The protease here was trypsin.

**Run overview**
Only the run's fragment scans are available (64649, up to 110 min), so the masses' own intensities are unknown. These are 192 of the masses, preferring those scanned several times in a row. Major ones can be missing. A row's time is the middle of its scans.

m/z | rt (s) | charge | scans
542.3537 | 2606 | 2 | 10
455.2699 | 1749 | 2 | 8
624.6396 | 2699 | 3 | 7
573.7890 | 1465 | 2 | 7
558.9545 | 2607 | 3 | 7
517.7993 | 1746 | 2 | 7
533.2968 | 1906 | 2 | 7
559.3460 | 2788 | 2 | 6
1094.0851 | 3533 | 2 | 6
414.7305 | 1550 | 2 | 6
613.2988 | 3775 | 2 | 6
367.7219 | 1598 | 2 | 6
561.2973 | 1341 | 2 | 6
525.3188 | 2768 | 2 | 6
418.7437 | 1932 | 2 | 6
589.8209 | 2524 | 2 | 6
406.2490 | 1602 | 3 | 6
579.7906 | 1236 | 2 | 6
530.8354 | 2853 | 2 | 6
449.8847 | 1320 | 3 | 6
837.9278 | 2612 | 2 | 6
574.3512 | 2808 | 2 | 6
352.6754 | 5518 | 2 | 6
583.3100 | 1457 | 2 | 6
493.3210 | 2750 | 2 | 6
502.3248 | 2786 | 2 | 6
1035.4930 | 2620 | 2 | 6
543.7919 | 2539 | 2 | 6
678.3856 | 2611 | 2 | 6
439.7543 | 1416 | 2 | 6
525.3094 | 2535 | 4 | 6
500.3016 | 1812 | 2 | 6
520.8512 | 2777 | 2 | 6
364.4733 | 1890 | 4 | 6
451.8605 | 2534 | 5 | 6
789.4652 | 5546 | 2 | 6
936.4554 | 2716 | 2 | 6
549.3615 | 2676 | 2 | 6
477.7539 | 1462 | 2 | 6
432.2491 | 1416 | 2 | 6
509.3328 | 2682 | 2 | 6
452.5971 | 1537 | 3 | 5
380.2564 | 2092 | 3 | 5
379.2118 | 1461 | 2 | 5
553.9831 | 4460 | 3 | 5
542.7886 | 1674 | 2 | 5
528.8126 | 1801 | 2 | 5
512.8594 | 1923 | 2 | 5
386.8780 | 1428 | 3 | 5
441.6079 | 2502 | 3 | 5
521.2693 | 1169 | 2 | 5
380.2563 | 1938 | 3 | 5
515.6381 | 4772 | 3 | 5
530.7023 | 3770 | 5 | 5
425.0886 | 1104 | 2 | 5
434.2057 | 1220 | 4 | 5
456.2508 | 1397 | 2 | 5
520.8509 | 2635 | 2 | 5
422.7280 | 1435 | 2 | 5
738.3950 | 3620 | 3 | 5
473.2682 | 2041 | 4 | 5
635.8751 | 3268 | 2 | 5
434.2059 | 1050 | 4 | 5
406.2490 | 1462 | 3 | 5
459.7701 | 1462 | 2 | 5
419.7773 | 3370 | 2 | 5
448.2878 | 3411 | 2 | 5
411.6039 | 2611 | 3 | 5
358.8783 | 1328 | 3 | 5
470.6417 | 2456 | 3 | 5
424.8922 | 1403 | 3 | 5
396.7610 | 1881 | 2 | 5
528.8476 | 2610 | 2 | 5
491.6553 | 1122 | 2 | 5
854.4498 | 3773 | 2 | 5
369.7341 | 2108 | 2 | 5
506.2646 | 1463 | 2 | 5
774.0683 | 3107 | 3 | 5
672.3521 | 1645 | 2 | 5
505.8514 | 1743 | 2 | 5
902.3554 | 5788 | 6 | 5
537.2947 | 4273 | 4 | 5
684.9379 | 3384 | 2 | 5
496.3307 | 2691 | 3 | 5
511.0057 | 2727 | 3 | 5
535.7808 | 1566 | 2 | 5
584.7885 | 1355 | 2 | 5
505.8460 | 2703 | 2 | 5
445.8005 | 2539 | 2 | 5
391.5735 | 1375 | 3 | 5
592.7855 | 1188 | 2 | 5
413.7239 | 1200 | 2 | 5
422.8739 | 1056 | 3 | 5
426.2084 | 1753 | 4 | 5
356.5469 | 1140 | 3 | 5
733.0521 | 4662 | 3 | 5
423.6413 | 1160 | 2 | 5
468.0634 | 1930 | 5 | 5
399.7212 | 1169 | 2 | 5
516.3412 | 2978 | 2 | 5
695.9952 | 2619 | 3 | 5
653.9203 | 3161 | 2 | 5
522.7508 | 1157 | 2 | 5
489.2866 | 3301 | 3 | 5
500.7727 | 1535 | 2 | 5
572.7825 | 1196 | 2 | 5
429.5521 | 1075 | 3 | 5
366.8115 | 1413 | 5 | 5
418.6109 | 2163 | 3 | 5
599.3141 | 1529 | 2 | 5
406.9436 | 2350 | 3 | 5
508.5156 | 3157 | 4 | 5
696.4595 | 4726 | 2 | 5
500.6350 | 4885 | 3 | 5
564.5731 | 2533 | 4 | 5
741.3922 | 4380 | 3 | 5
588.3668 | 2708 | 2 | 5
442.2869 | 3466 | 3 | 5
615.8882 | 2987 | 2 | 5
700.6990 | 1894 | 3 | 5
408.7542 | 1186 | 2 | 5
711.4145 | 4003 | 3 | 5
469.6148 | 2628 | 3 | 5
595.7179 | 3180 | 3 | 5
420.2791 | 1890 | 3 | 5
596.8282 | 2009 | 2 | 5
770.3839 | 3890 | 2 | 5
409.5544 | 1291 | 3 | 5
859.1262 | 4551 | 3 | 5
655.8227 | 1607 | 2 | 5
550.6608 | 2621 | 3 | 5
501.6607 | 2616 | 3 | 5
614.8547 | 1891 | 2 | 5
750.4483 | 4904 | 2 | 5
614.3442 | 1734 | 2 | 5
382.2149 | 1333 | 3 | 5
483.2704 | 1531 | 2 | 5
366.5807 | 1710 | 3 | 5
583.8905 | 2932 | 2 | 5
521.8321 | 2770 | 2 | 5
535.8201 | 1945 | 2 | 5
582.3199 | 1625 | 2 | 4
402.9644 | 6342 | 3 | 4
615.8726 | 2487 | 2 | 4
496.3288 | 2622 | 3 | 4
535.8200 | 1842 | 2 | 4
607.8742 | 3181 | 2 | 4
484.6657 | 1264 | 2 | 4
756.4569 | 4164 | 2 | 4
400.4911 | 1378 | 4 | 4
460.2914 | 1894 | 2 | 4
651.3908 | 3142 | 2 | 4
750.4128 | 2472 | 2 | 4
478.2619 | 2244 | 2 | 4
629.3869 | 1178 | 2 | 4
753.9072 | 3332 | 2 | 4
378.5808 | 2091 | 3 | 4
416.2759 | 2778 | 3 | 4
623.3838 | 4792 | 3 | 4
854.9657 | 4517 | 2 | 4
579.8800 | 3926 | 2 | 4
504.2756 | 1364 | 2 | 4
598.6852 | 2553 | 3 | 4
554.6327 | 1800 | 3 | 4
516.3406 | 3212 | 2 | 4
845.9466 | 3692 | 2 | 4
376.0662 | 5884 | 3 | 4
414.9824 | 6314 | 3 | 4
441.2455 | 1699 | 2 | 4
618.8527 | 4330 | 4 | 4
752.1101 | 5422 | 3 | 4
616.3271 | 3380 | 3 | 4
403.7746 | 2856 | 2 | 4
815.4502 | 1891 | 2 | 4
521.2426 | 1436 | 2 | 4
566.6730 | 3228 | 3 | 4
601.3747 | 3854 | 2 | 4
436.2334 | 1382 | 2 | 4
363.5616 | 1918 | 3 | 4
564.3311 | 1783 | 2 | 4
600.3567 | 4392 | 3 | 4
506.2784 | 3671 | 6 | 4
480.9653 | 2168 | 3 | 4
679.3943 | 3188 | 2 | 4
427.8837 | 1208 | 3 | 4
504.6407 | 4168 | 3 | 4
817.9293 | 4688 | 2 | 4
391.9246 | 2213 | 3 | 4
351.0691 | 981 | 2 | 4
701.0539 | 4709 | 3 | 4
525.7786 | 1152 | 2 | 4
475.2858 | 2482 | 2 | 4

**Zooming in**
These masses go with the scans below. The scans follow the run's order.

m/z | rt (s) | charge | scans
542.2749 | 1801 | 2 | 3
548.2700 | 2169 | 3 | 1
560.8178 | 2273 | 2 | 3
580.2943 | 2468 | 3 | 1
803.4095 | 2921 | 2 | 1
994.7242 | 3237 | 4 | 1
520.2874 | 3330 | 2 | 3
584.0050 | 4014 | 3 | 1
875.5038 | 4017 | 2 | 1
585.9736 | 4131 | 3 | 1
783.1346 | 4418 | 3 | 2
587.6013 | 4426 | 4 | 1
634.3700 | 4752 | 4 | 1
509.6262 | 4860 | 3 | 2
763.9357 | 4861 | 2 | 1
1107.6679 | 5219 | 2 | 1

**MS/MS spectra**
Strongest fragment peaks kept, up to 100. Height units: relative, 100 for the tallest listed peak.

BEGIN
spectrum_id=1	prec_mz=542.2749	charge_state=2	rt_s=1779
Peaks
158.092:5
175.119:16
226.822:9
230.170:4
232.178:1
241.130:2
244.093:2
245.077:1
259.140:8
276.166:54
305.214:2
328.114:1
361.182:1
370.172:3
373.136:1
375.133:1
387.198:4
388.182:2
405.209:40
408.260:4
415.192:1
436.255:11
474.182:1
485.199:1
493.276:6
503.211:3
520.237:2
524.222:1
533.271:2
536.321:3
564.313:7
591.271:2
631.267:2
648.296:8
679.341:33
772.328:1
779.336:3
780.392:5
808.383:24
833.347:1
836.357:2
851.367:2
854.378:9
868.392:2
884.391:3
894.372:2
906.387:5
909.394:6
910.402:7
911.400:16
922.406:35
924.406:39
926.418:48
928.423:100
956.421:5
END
Interpreted peaks: y1 +R = 175.119; y2 +T = 276.166; y3 +E = 405.209; y4 +D = 520.237; y5 +A = 591.271; y6 +G = 648.296; b1 +[+304.2071]-M = 436.255; b2 +G = 493.276; b3 +A = 564.313; b4 +D = 679.341; b5 +E = 808.383; y1-NH3 = 158.092; y2-NH3 = 259.140; y3-H2O = 387.198; y3-NH3 = 388.182; y4-NH3 = 503.211; y6-NH3 = 631.267; a1 = 408.260; a3 = 536.321; a5 = 780.392; parent-H2O++ = 533.271; internal GAD = 244.093; internal DE = 245.077; internal GADE = 373.136; cleaved tag = 305.214
Candidate: [+304.2071]-MGADETR
Posterior probability: 99%

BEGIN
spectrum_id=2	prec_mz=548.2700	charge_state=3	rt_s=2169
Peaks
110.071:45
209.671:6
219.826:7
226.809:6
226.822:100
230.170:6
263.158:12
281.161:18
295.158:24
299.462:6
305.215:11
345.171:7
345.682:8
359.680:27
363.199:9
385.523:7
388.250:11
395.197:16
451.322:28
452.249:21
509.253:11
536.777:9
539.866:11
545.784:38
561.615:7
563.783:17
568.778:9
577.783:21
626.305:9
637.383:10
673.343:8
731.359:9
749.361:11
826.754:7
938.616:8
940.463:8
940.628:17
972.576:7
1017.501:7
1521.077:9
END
Interpreted peaks: y5 = 626.305; b1 +[+304.2071]-M[+15.9949] = 452.249; b2++ +H = 295.158; b3++ +E = 359.680; b4++ +A = 395.197; b6 +LN[+0.9840] = 1017.501; b6++ = 509.253; b7++ +H = 577.783; b10++ +HVA = 731.359; b7-H2O++ = 568.778; imm(H) = 110.071; cleaved tag = 305.215
Candidate: [+304.2071]-M[+15.9949]HEALN[+0.9840]HHVAY
Posterior probability: 98%

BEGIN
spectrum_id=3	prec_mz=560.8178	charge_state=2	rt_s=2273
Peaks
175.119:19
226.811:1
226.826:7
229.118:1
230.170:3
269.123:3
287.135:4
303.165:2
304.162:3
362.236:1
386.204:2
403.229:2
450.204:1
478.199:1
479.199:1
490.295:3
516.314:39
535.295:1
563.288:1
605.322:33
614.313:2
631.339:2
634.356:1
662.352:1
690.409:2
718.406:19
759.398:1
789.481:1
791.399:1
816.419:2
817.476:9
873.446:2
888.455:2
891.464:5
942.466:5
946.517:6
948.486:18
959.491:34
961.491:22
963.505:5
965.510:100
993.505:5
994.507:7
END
Interpreted peaks: y1 +R = 175.119; y2 +E = 304.162; y3 +V = 403.229; y4 +L = 516.314; y5 +D = 631.339; y6 +Q = 759.398; b1 +[+304.2071]-G = 362.236; b2 +Q = 490.295; b3 +D = 605.322; b4 +L = 718.406; b5 +V = 817.476; b6 +E = 946.517; y2-NH3 = 287.135; y3-NH3 = 386.204; y5-NH3 = 614.313; a4 = 690.409; a5 = 789.481
Candidate: [+304.2071]-GQDLVER
Posterior probability: 99%

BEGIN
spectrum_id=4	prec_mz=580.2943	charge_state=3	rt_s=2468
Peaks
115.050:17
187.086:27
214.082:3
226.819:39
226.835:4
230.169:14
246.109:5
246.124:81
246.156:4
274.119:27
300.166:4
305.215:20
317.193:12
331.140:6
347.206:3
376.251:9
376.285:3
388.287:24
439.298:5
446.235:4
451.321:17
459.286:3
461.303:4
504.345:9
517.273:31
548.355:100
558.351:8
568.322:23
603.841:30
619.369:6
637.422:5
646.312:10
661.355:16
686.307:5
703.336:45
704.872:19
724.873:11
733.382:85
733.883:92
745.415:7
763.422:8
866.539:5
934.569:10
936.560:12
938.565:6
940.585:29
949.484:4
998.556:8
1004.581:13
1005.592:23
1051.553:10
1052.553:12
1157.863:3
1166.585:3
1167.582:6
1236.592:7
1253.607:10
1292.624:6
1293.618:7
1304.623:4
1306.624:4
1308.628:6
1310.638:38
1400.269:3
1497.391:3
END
Interpreted peaks: y2 +AR = 246.156; y3 +A = 317.193; y4 +E = 446.235; y5 +A = 517.273; y6 +E = 646.312; y7 +G = 703.336; y8++ +K[+304.2071] = 568.322; y9++ +A = 603.841; y10++ +D = 661.355; y11++ +S = 704.872; y12++ +G = 733.382; b2 +SW = 274.119; b3 +G = 331.140; y3-NH3 = 300.166; y7-NH3 = 686.307; y12-NH3++ = 724.873; a2 = 246.124; internal DAK[+304.2071] = 619.369; cleaved tag = 305.215; y12++ M+1 = 733.883
Candidate: SWGSDAK[+304.2071]GEAEAAR
Posterior probability: 99%

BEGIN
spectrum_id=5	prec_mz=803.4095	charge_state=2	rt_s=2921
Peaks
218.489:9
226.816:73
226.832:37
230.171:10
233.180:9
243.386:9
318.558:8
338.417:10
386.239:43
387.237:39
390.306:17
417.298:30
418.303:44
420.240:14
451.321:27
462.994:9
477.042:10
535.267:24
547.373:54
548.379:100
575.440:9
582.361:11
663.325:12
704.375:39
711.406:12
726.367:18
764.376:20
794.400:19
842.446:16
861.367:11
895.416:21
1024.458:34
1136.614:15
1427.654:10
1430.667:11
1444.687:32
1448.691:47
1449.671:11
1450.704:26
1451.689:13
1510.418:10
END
Interpreted peaks: y1 +K[+304.2071] = 451.321; y2 +M = 582.361; y3 +E = 711.406; y4 +M = 842.446; b1 +[+304.2071]-D = 420.240; b2 +D = 535.267; b3 +Q = 663.325; b4 +T = 764.376; b5 +M = 895.416; b6 +E = 1024.458; parent-H2O++ = 794.400
Candidate: [+304.2071]-DDQTMEMK[+304.2071]
Posterior probability: 99%

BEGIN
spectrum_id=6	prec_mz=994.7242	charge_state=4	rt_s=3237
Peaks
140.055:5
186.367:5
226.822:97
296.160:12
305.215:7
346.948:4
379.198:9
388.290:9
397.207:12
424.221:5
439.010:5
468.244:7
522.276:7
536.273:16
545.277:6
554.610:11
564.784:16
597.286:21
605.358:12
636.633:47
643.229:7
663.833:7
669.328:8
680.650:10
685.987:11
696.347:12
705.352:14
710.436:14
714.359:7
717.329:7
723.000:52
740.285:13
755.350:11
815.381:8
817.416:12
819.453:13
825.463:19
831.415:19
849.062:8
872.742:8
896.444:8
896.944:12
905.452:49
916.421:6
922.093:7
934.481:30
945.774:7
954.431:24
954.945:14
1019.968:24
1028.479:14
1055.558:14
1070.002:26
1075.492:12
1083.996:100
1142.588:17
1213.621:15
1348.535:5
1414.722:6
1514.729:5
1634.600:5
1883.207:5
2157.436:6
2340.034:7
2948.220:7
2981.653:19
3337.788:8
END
Interpreted peaks: y4 = 710.436; y5 +D = 825.463; y7 +TE = 1055.558; y8 +S = 1142.588; y9 +A = 1213.621; y15++ = 905.452; b4 = 605.358; b6 +VD = 819.453; b7 +D = 934.481; b8++ +H = 536.273; b9++ +G = 564.784; b11++ +PT = 663.833; b12++ +T = 714.359; b14++ +PH = 831.415; b14+++ = 554.610; b16+++ +MD = 636.633; b17++ +M = 1019.968; b18++ +Q = 1083.996; b18+++ = 723.000; b19+++ +P = 755.350; y15-H2O++ = 896.444; b12-H2O++ = 705.352; b18-NH3++ = 1075.492; internal PPT = 296.160; internal PTTP = 397.207; internal QPPT = 424.221; internal PPTTA = 468.244; internal PPTTAE = 597.286; internal PHMDMQ = 740.285; cleaved tag = 305.215; y15-H2O++ M+1 = 896.944
Candidate: [+304.2071]-SAAAVDDHGPTTPHMDMQPPTTAEASTEDK[+304.2071]TAS
Posterior probability: 99%

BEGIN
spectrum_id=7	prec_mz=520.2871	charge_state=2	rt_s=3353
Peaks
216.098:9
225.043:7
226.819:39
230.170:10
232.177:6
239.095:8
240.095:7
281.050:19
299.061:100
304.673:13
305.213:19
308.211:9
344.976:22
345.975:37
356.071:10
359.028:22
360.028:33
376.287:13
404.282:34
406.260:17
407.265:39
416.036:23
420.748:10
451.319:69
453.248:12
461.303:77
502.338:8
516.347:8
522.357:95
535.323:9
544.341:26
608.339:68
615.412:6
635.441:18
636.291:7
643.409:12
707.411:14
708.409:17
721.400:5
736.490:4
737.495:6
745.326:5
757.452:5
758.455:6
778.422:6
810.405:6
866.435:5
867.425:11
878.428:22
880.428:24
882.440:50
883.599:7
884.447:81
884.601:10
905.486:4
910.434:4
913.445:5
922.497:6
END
Interpreted peaks: no ion series assigned
Candidate: no peptide assigned
A peptide near this m/z would explain some peaks: [+304.2071]-VGM[+15.9949]VNTLAK[+304.2071] [z=3] - y1 = 451.319; b2 = 461.303; y2 = 522.357; b3 = 608.339; y3 = 635.441; b4 = 707.411; y4 = 736.490; b6 = 922.497

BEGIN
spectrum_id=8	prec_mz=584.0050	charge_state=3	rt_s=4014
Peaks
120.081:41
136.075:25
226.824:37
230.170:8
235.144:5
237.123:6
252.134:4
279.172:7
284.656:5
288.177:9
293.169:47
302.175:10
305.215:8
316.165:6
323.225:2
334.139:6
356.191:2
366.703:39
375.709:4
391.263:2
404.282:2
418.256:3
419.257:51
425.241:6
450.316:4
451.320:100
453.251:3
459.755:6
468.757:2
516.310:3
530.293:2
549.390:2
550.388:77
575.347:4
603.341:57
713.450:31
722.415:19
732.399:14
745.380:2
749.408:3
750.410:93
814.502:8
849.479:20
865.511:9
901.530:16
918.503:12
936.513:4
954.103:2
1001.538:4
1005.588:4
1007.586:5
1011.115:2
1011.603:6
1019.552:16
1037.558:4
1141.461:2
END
Interpreted peaks: y1 +K[+304.2071] = 451.320; y2 +V = 550.388; y3 +Y = 713.450; y4 +T = 814.502; y5 +S = 901.530; b1 +[+304.2071]-N = 419.257; b2 +P = 516.310; b3 +S = 603.341; b4 +F = 750.410; b5 +V = 849.479; b6 +S = 936.513; b7 +T = 1037.558; b4-H2O = 732.399; b6-H2O = 918.503; b7-H2O = 1019.552; a1 = 391.263; a3 = 575.347; a4 = 722.415; imm(F) = 120.081; imm(Y) = 136.075; cleaved tag = 305.215
Candidate: [+304.2071]-NPSFVSTYVK[+304.2071]
Posterior probability: 99%

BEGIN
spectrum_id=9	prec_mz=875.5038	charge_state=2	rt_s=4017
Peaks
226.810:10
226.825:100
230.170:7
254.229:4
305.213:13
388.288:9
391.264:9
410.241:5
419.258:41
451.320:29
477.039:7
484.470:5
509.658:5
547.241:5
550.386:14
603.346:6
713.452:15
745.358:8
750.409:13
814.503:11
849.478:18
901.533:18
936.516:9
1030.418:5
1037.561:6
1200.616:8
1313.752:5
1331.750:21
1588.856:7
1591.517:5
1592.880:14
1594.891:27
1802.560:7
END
The same neutral mass as scan 8, at another charge and at about the same time. Shared peaks include that scan's b5, b6, b7, y1, y2, y3, y4 and y5.
Interpreted peaks: y1 +K[+304.2071] = 451.320; y2 +V = 550.386; y3 +Y = 713.452; y4 +T = 814.503; y5 +S = 901.533; y9 = 1331.750; b1 +[+304.2071]-N = 419.258; b3 +PS = 603.346; b4 +F = 750.409; b5 +V = 849.478; b6 +S = 936.516; b7 +T = 1037.561; b8 +Y = 1200.616; y9-H2O = 1313.752; a1 = 391.264; cleaved tag = 305.213
Candidate: [+304.2071]-NPSFVSTYVK[+304.2071]
Posterior probability: 99%

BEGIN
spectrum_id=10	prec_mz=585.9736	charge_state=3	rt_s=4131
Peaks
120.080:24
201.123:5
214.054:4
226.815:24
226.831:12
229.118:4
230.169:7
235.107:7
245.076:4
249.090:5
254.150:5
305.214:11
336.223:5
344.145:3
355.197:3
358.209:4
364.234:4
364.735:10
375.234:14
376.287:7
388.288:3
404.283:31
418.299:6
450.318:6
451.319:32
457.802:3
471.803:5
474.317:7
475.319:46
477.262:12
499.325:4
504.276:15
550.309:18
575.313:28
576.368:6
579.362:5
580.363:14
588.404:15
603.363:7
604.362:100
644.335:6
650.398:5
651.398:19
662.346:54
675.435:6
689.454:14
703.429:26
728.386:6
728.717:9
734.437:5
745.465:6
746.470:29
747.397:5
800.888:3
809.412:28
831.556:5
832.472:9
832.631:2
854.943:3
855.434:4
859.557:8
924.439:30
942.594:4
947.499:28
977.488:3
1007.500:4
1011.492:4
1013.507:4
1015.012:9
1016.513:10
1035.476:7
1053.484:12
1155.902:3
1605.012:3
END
Interpreted peaks: y3 +SIR = 375.234; y4 +E = 504.276; y5 +A = 575.313; y6 +S = 662.346; y7 +F = 809.412; y8 +D = 924.439; y9 +E = 1053.484; b1 +[+304.2071]-V = 404.283; b2 +A = 475.319; b3 +E = 604.362; b4 +V = 703.429; b5 +E = 832.472; b6 +D = 947.499; y3-NH3 = 358.209; y6-H2O = 644.335; y9-H2O = 1035.476; a1 = 376.287; a3 = 576.368; a4 = 675.435; internal SI = 201.123; internal EV = 229.118; internal FS = 235.107; internal ED = 245.076; internal VED = 344.145; imm(F) = 120.080; cleaved tag = 305.214
Candidate: [+304.2071]-VAEVEDFSAESIR
Posterior probability: 99%
Probably mixed in: [+304.2071]-VALTGLTM[+15.9949]AEK[+304.2071] [z=3] - y1 = 451.319; y2 = 580.363; b3 = 588.404; y3 = 651.398; b4 = 689.454; b5 = 746.470; b6 = 859.557

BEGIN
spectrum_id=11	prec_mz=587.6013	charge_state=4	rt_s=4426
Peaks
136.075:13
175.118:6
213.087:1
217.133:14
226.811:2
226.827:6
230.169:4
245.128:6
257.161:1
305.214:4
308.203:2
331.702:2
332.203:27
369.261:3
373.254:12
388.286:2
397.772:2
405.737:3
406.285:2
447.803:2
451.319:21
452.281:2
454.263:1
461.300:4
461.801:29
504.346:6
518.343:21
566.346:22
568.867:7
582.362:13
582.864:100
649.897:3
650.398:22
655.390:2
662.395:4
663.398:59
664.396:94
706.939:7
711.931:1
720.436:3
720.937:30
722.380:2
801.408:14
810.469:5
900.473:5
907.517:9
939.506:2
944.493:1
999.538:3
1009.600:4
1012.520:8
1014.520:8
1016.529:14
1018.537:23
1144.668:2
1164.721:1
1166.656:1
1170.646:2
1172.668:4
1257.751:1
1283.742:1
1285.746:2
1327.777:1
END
Interpreted peaks: y1 +K[+304.2071] = 451.319; y2 +D = 566.346; y3 +P = 663.398; y3++ = 332.203; y4 +F = 810.469; y4++ = 405.737; y5 +P = 907.517; y5++ = 454.263; b1++ +[+304.2071]-K[+304.2071] = 369.261; b2++ +G = 397.772; b3++ +Q = 461.801; b4++ +I = 518.343; b5 +E = 1164.721; b5++ = 582.864; b6 +Y = 1327.777; b6++ = 664.396; b7++ +I = 720.937; b6-H2O++ = 655.390; b7-H2O++ = 711.931; internal PD = 213.087; internal PF-CO = 217.133; internal PF = 245.128; imm(Y) = 136.075; cleaved tag = 305.214
Candidate: [+304.2071]-K[+304.2071]GQIEYIPFPDK[+304.2071]
Posterior probability: 99%

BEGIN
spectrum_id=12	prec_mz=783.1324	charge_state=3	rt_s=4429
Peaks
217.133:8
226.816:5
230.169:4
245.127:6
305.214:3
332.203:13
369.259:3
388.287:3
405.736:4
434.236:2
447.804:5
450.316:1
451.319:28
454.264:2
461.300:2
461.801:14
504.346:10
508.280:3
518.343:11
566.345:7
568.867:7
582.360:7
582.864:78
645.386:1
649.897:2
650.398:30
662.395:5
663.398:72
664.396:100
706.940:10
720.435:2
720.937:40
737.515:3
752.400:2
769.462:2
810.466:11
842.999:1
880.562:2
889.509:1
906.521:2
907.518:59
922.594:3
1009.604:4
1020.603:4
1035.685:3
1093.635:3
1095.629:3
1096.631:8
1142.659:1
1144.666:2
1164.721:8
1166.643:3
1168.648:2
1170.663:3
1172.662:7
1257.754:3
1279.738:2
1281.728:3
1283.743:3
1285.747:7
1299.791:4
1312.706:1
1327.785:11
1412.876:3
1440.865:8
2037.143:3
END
Same neutral mass as scan 11, at another charge and at about the same time. Recurring here: that scan's y1, y2, y3, y3++, y4, y4++, y5 and y5++.
Interpreted peaks: y1 +K[+304.2071] = 451.319; y2 +D = 566.345; y3 +P = 663.398; y3++ = 332.203; y4 +F = 810.466; y4++ = 405.736; y5 +P = 907.518; y5++ = 454.264; y6 +I = 1020.603; y8 +EY = 1312.706; b1 +[+304.2071]-K[+304.2071] = 737.515; b1++ = 369.259; b3 +GQ = 922.594; b3++ = 461.801; b4 +I = 1035.685; b4++ = 518.343; b5 +E = 1164.721; b5++ = 582.864; b6 +Y = 1327.785; b6++ = 664.396; b7 +I = 1440.865; b7++ = 720.937; b8++ +P = 769.462; b9++ +F = 842.999; y3-H2O = 645.386; y5-H2O = 889.509; y7-NH3 = 1166.643; a6 = 1299.791; a7 = 1412.876; internal PF-CO = 217.133; internal PF = 245.127; cleaved tag = 305.214
Candidate: [+304.2071]-K[+304.2071]GQIEYIPFPDK[+304.2071]
Posterior probability: 99%

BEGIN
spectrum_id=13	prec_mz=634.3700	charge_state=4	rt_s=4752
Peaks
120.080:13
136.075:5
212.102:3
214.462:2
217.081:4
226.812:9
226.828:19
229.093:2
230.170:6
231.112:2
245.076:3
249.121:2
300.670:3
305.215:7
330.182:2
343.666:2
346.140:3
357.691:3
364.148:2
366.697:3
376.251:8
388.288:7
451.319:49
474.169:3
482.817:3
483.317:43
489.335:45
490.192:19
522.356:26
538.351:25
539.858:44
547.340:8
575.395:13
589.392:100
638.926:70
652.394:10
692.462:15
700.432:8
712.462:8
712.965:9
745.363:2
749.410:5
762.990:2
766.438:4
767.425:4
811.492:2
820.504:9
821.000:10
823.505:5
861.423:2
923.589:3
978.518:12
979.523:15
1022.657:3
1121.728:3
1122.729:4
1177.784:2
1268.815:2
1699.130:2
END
Interpreted peaks: y1 +K[+304.2071] = 451.319; y2 +S = 538.351; y3 +N = 652.394; y4 +N = 766.438; b3++ +[+304.2071]-IK[+304.2071]D = 483.317; b4++ +L = 539.858; b5 +V = 1177.784; b5++ = 589.392; b6++ +V = 638.926; b7++ +F = 712.462; b8++ +T = 762.990; b9++ +D = 820.504; y4-NH3 = 749.410; b9-H2O++ = 811.492; internal TD = 217.081; internal NN = 229.093; internal FT-H2O = 231.112; internal DE = 245.076; internal FT = 249.121; internal FTD-H2O = 346.140; internal FTD = 364.148; imm(F) = 120.080; cleaved tag = 305.215; b7++ M+1 = 712.965; b9++ M+1 = 821.000
Candidate: [+304.2071]-IK[+304.2071]DLVVFTDENNSK[+304.2071]
Posterior probability: 99%

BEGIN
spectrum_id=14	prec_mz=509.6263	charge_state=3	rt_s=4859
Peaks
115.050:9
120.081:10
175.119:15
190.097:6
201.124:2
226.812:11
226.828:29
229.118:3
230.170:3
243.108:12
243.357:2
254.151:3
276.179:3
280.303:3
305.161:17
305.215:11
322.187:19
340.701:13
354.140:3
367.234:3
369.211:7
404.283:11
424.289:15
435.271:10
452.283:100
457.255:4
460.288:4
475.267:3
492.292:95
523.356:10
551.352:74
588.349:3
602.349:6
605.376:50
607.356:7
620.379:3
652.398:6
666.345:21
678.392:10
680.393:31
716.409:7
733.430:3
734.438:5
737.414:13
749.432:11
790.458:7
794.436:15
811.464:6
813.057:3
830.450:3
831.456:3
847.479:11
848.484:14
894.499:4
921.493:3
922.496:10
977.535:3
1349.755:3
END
Interpreted peaks: y1 +R = 175.119; y2 +F = 322.187; y3 +I = 435.271; y4 +G = 492.292; y5 +L = 605.376; y6 +Q = 733.430; y7 +G = 790.458; y8 +G = 847.479; b1 +[+304.2071]-F = 452.283; b2 +V = 551.352; b3 +E = 680.393; b4 +G = 737.414; b5 +G = 794.436; b6 +Q = 922.496; y2-NH3 = 305.161; y4-NH3 = 475.267; y5-NH3 = 588.349; y6-NH3 = 716.409; y8-NH3 = 830.450; a1 = 424.289; a2 = 523.356; a3 = 652.398; a6 = 894.499; internal GG = 115.050; internal VE-CO = 201.124; internal VE = 229.118; internal GGQ = 243.108; imm(F) = 120.081; cleaved tag = 305.215; y8-NH3 M+1 = 831.456
Candidate: [+304.2071]-FVEGGQLGIFR
Posterior probability: 99%
Probably mixed in: [+304.2071]-VM[+15.9949]DLAAFTLAR [z=3] - y4 = 460.288; y5 = 607.356; b3 = 666.345; y6 = 678.392; y7 = 749.432; y9 = 977.535

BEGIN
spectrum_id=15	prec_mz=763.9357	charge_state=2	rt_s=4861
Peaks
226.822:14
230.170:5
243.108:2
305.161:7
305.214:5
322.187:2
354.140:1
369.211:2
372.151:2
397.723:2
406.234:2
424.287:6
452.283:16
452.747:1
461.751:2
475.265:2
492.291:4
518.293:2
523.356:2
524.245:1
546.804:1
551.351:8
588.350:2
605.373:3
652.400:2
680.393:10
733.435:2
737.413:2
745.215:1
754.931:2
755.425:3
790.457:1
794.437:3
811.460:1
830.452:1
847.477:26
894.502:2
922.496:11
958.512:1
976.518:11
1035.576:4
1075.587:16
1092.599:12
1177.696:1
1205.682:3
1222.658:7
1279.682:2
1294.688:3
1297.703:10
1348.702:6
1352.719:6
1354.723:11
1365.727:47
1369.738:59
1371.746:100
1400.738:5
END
Same neutral mass as scan 14, in a different charge state and at about the same time. Recurring here: scan 14's b5, b6, y2, y4, y5, y6, y7 and y8.
Interpreted peaks: y2 +FR = 322.187; y4 +GI = 492.291; y5 +L = 605.373; y6 +Q = 733.435; y7 +G = 790.457; y8 +G = 847.477; y9 +E = 976.518; y10 +V = 1075.587; b1 +[+304.2071]-F = 452.283; b2 +V = 551.351; b3 +E = 680.393; b4 +G = 737.413; b5 +G = 794.437; b6 +Q = 922.496; b7 +L = 1035.576; b8 +G = 1092.599; b9 +I = 1205.682; y2-NH3 = 305.161; y4-NH3 = 475.265; y5-NH3 = 588.350; y8-NH3 = 830.452; y9-H2O = 958.512; a1 = 424.287; a2 = 523.356; a3 = 652.400; a6 = 894.502; a9 = 1177.696; parent-H2O++ = 754.931; parent-NH3++ = 755.425; internal GGQ = 243.108; internal EGGQ = 372.151; cleaved tag = 305.214
Candidate: [+304.2071]-FVEGGQLGIFR
Posterior probability: 99%

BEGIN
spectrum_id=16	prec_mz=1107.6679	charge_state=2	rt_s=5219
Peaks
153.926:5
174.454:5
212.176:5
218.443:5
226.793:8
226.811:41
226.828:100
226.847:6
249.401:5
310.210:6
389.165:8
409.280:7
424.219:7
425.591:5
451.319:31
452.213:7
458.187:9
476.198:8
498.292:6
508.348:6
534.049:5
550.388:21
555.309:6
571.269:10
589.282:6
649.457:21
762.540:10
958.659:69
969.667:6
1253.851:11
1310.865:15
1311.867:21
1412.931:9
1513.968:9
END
Interpreted peaks: y1 +K[+304.2071] = 451.319; y2 +V = 550.388; y3 +V = 649.457; y4 +I = 762.540; y6 +PV = 958.659; y9 +PVV = 1253.851; y10 +G = 1310.865; b4 = 389.165; b5 +S = 476.198; b6 +I = 589.282; b5-H2O = 458.187; b6-H2O = 571.269; internal PVI = 310.210; internal VPVI = 409.280; internal PVIVV = 508.348; y10 M+1 = 1311.867
Candidate: TSAESILTTGPVVPVIVVK[+304.2071]
Posterior probability: 99%

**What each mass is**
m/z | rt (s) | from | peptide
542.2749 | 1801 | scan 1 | [+304.2071]-MGADETR
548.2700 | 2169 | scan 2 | [+304.2071]-M[+15.9949]HEALN[+0.9840]HHVAY
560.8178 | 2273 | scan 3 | [+304.2071]-GQDLVER
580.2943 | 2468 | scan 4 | SWGSDAK[+304.2071]GEAEAAR
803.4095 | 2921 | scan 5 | [+304.2071]-DDQTMEMK[+304.2071]
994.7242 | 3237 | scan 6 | [+304.2071]-SAAAVDDHGPTTPHMDMQPPTTAEASTEDK[+304.2071]TAS
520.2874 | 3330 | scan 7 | unlabelled
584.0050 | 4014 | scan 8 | [+304.2071]-NPSFVSTYVK[+304.2071]
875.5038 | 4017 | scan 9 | [+304.2071]-NPSFVSTYVK[+304.2071]
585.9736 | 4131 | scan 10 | [+304.2071]-VAEVEDFSAESIR
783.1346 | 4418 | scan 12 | [+304.2071]-K[+304.2071]GQIEYIPFPDK[+304.2071]
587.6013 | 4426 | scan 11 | [+304.2071]-K[+304.2071]GQIEYIPFPDK[+304.2071]
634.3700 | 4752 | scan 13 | [+304.2071]-IK[+304.2071]DLVVFTDENNSK[+304.2071]
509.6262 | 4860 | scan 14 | [+304.2071]-FVEGGQLGIFR
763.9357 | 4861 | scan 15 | [+304.2071]-FVEGGQLGIFR
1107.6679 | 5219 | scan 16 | TSAESILTTGPVVPVIVVK[+304.2071]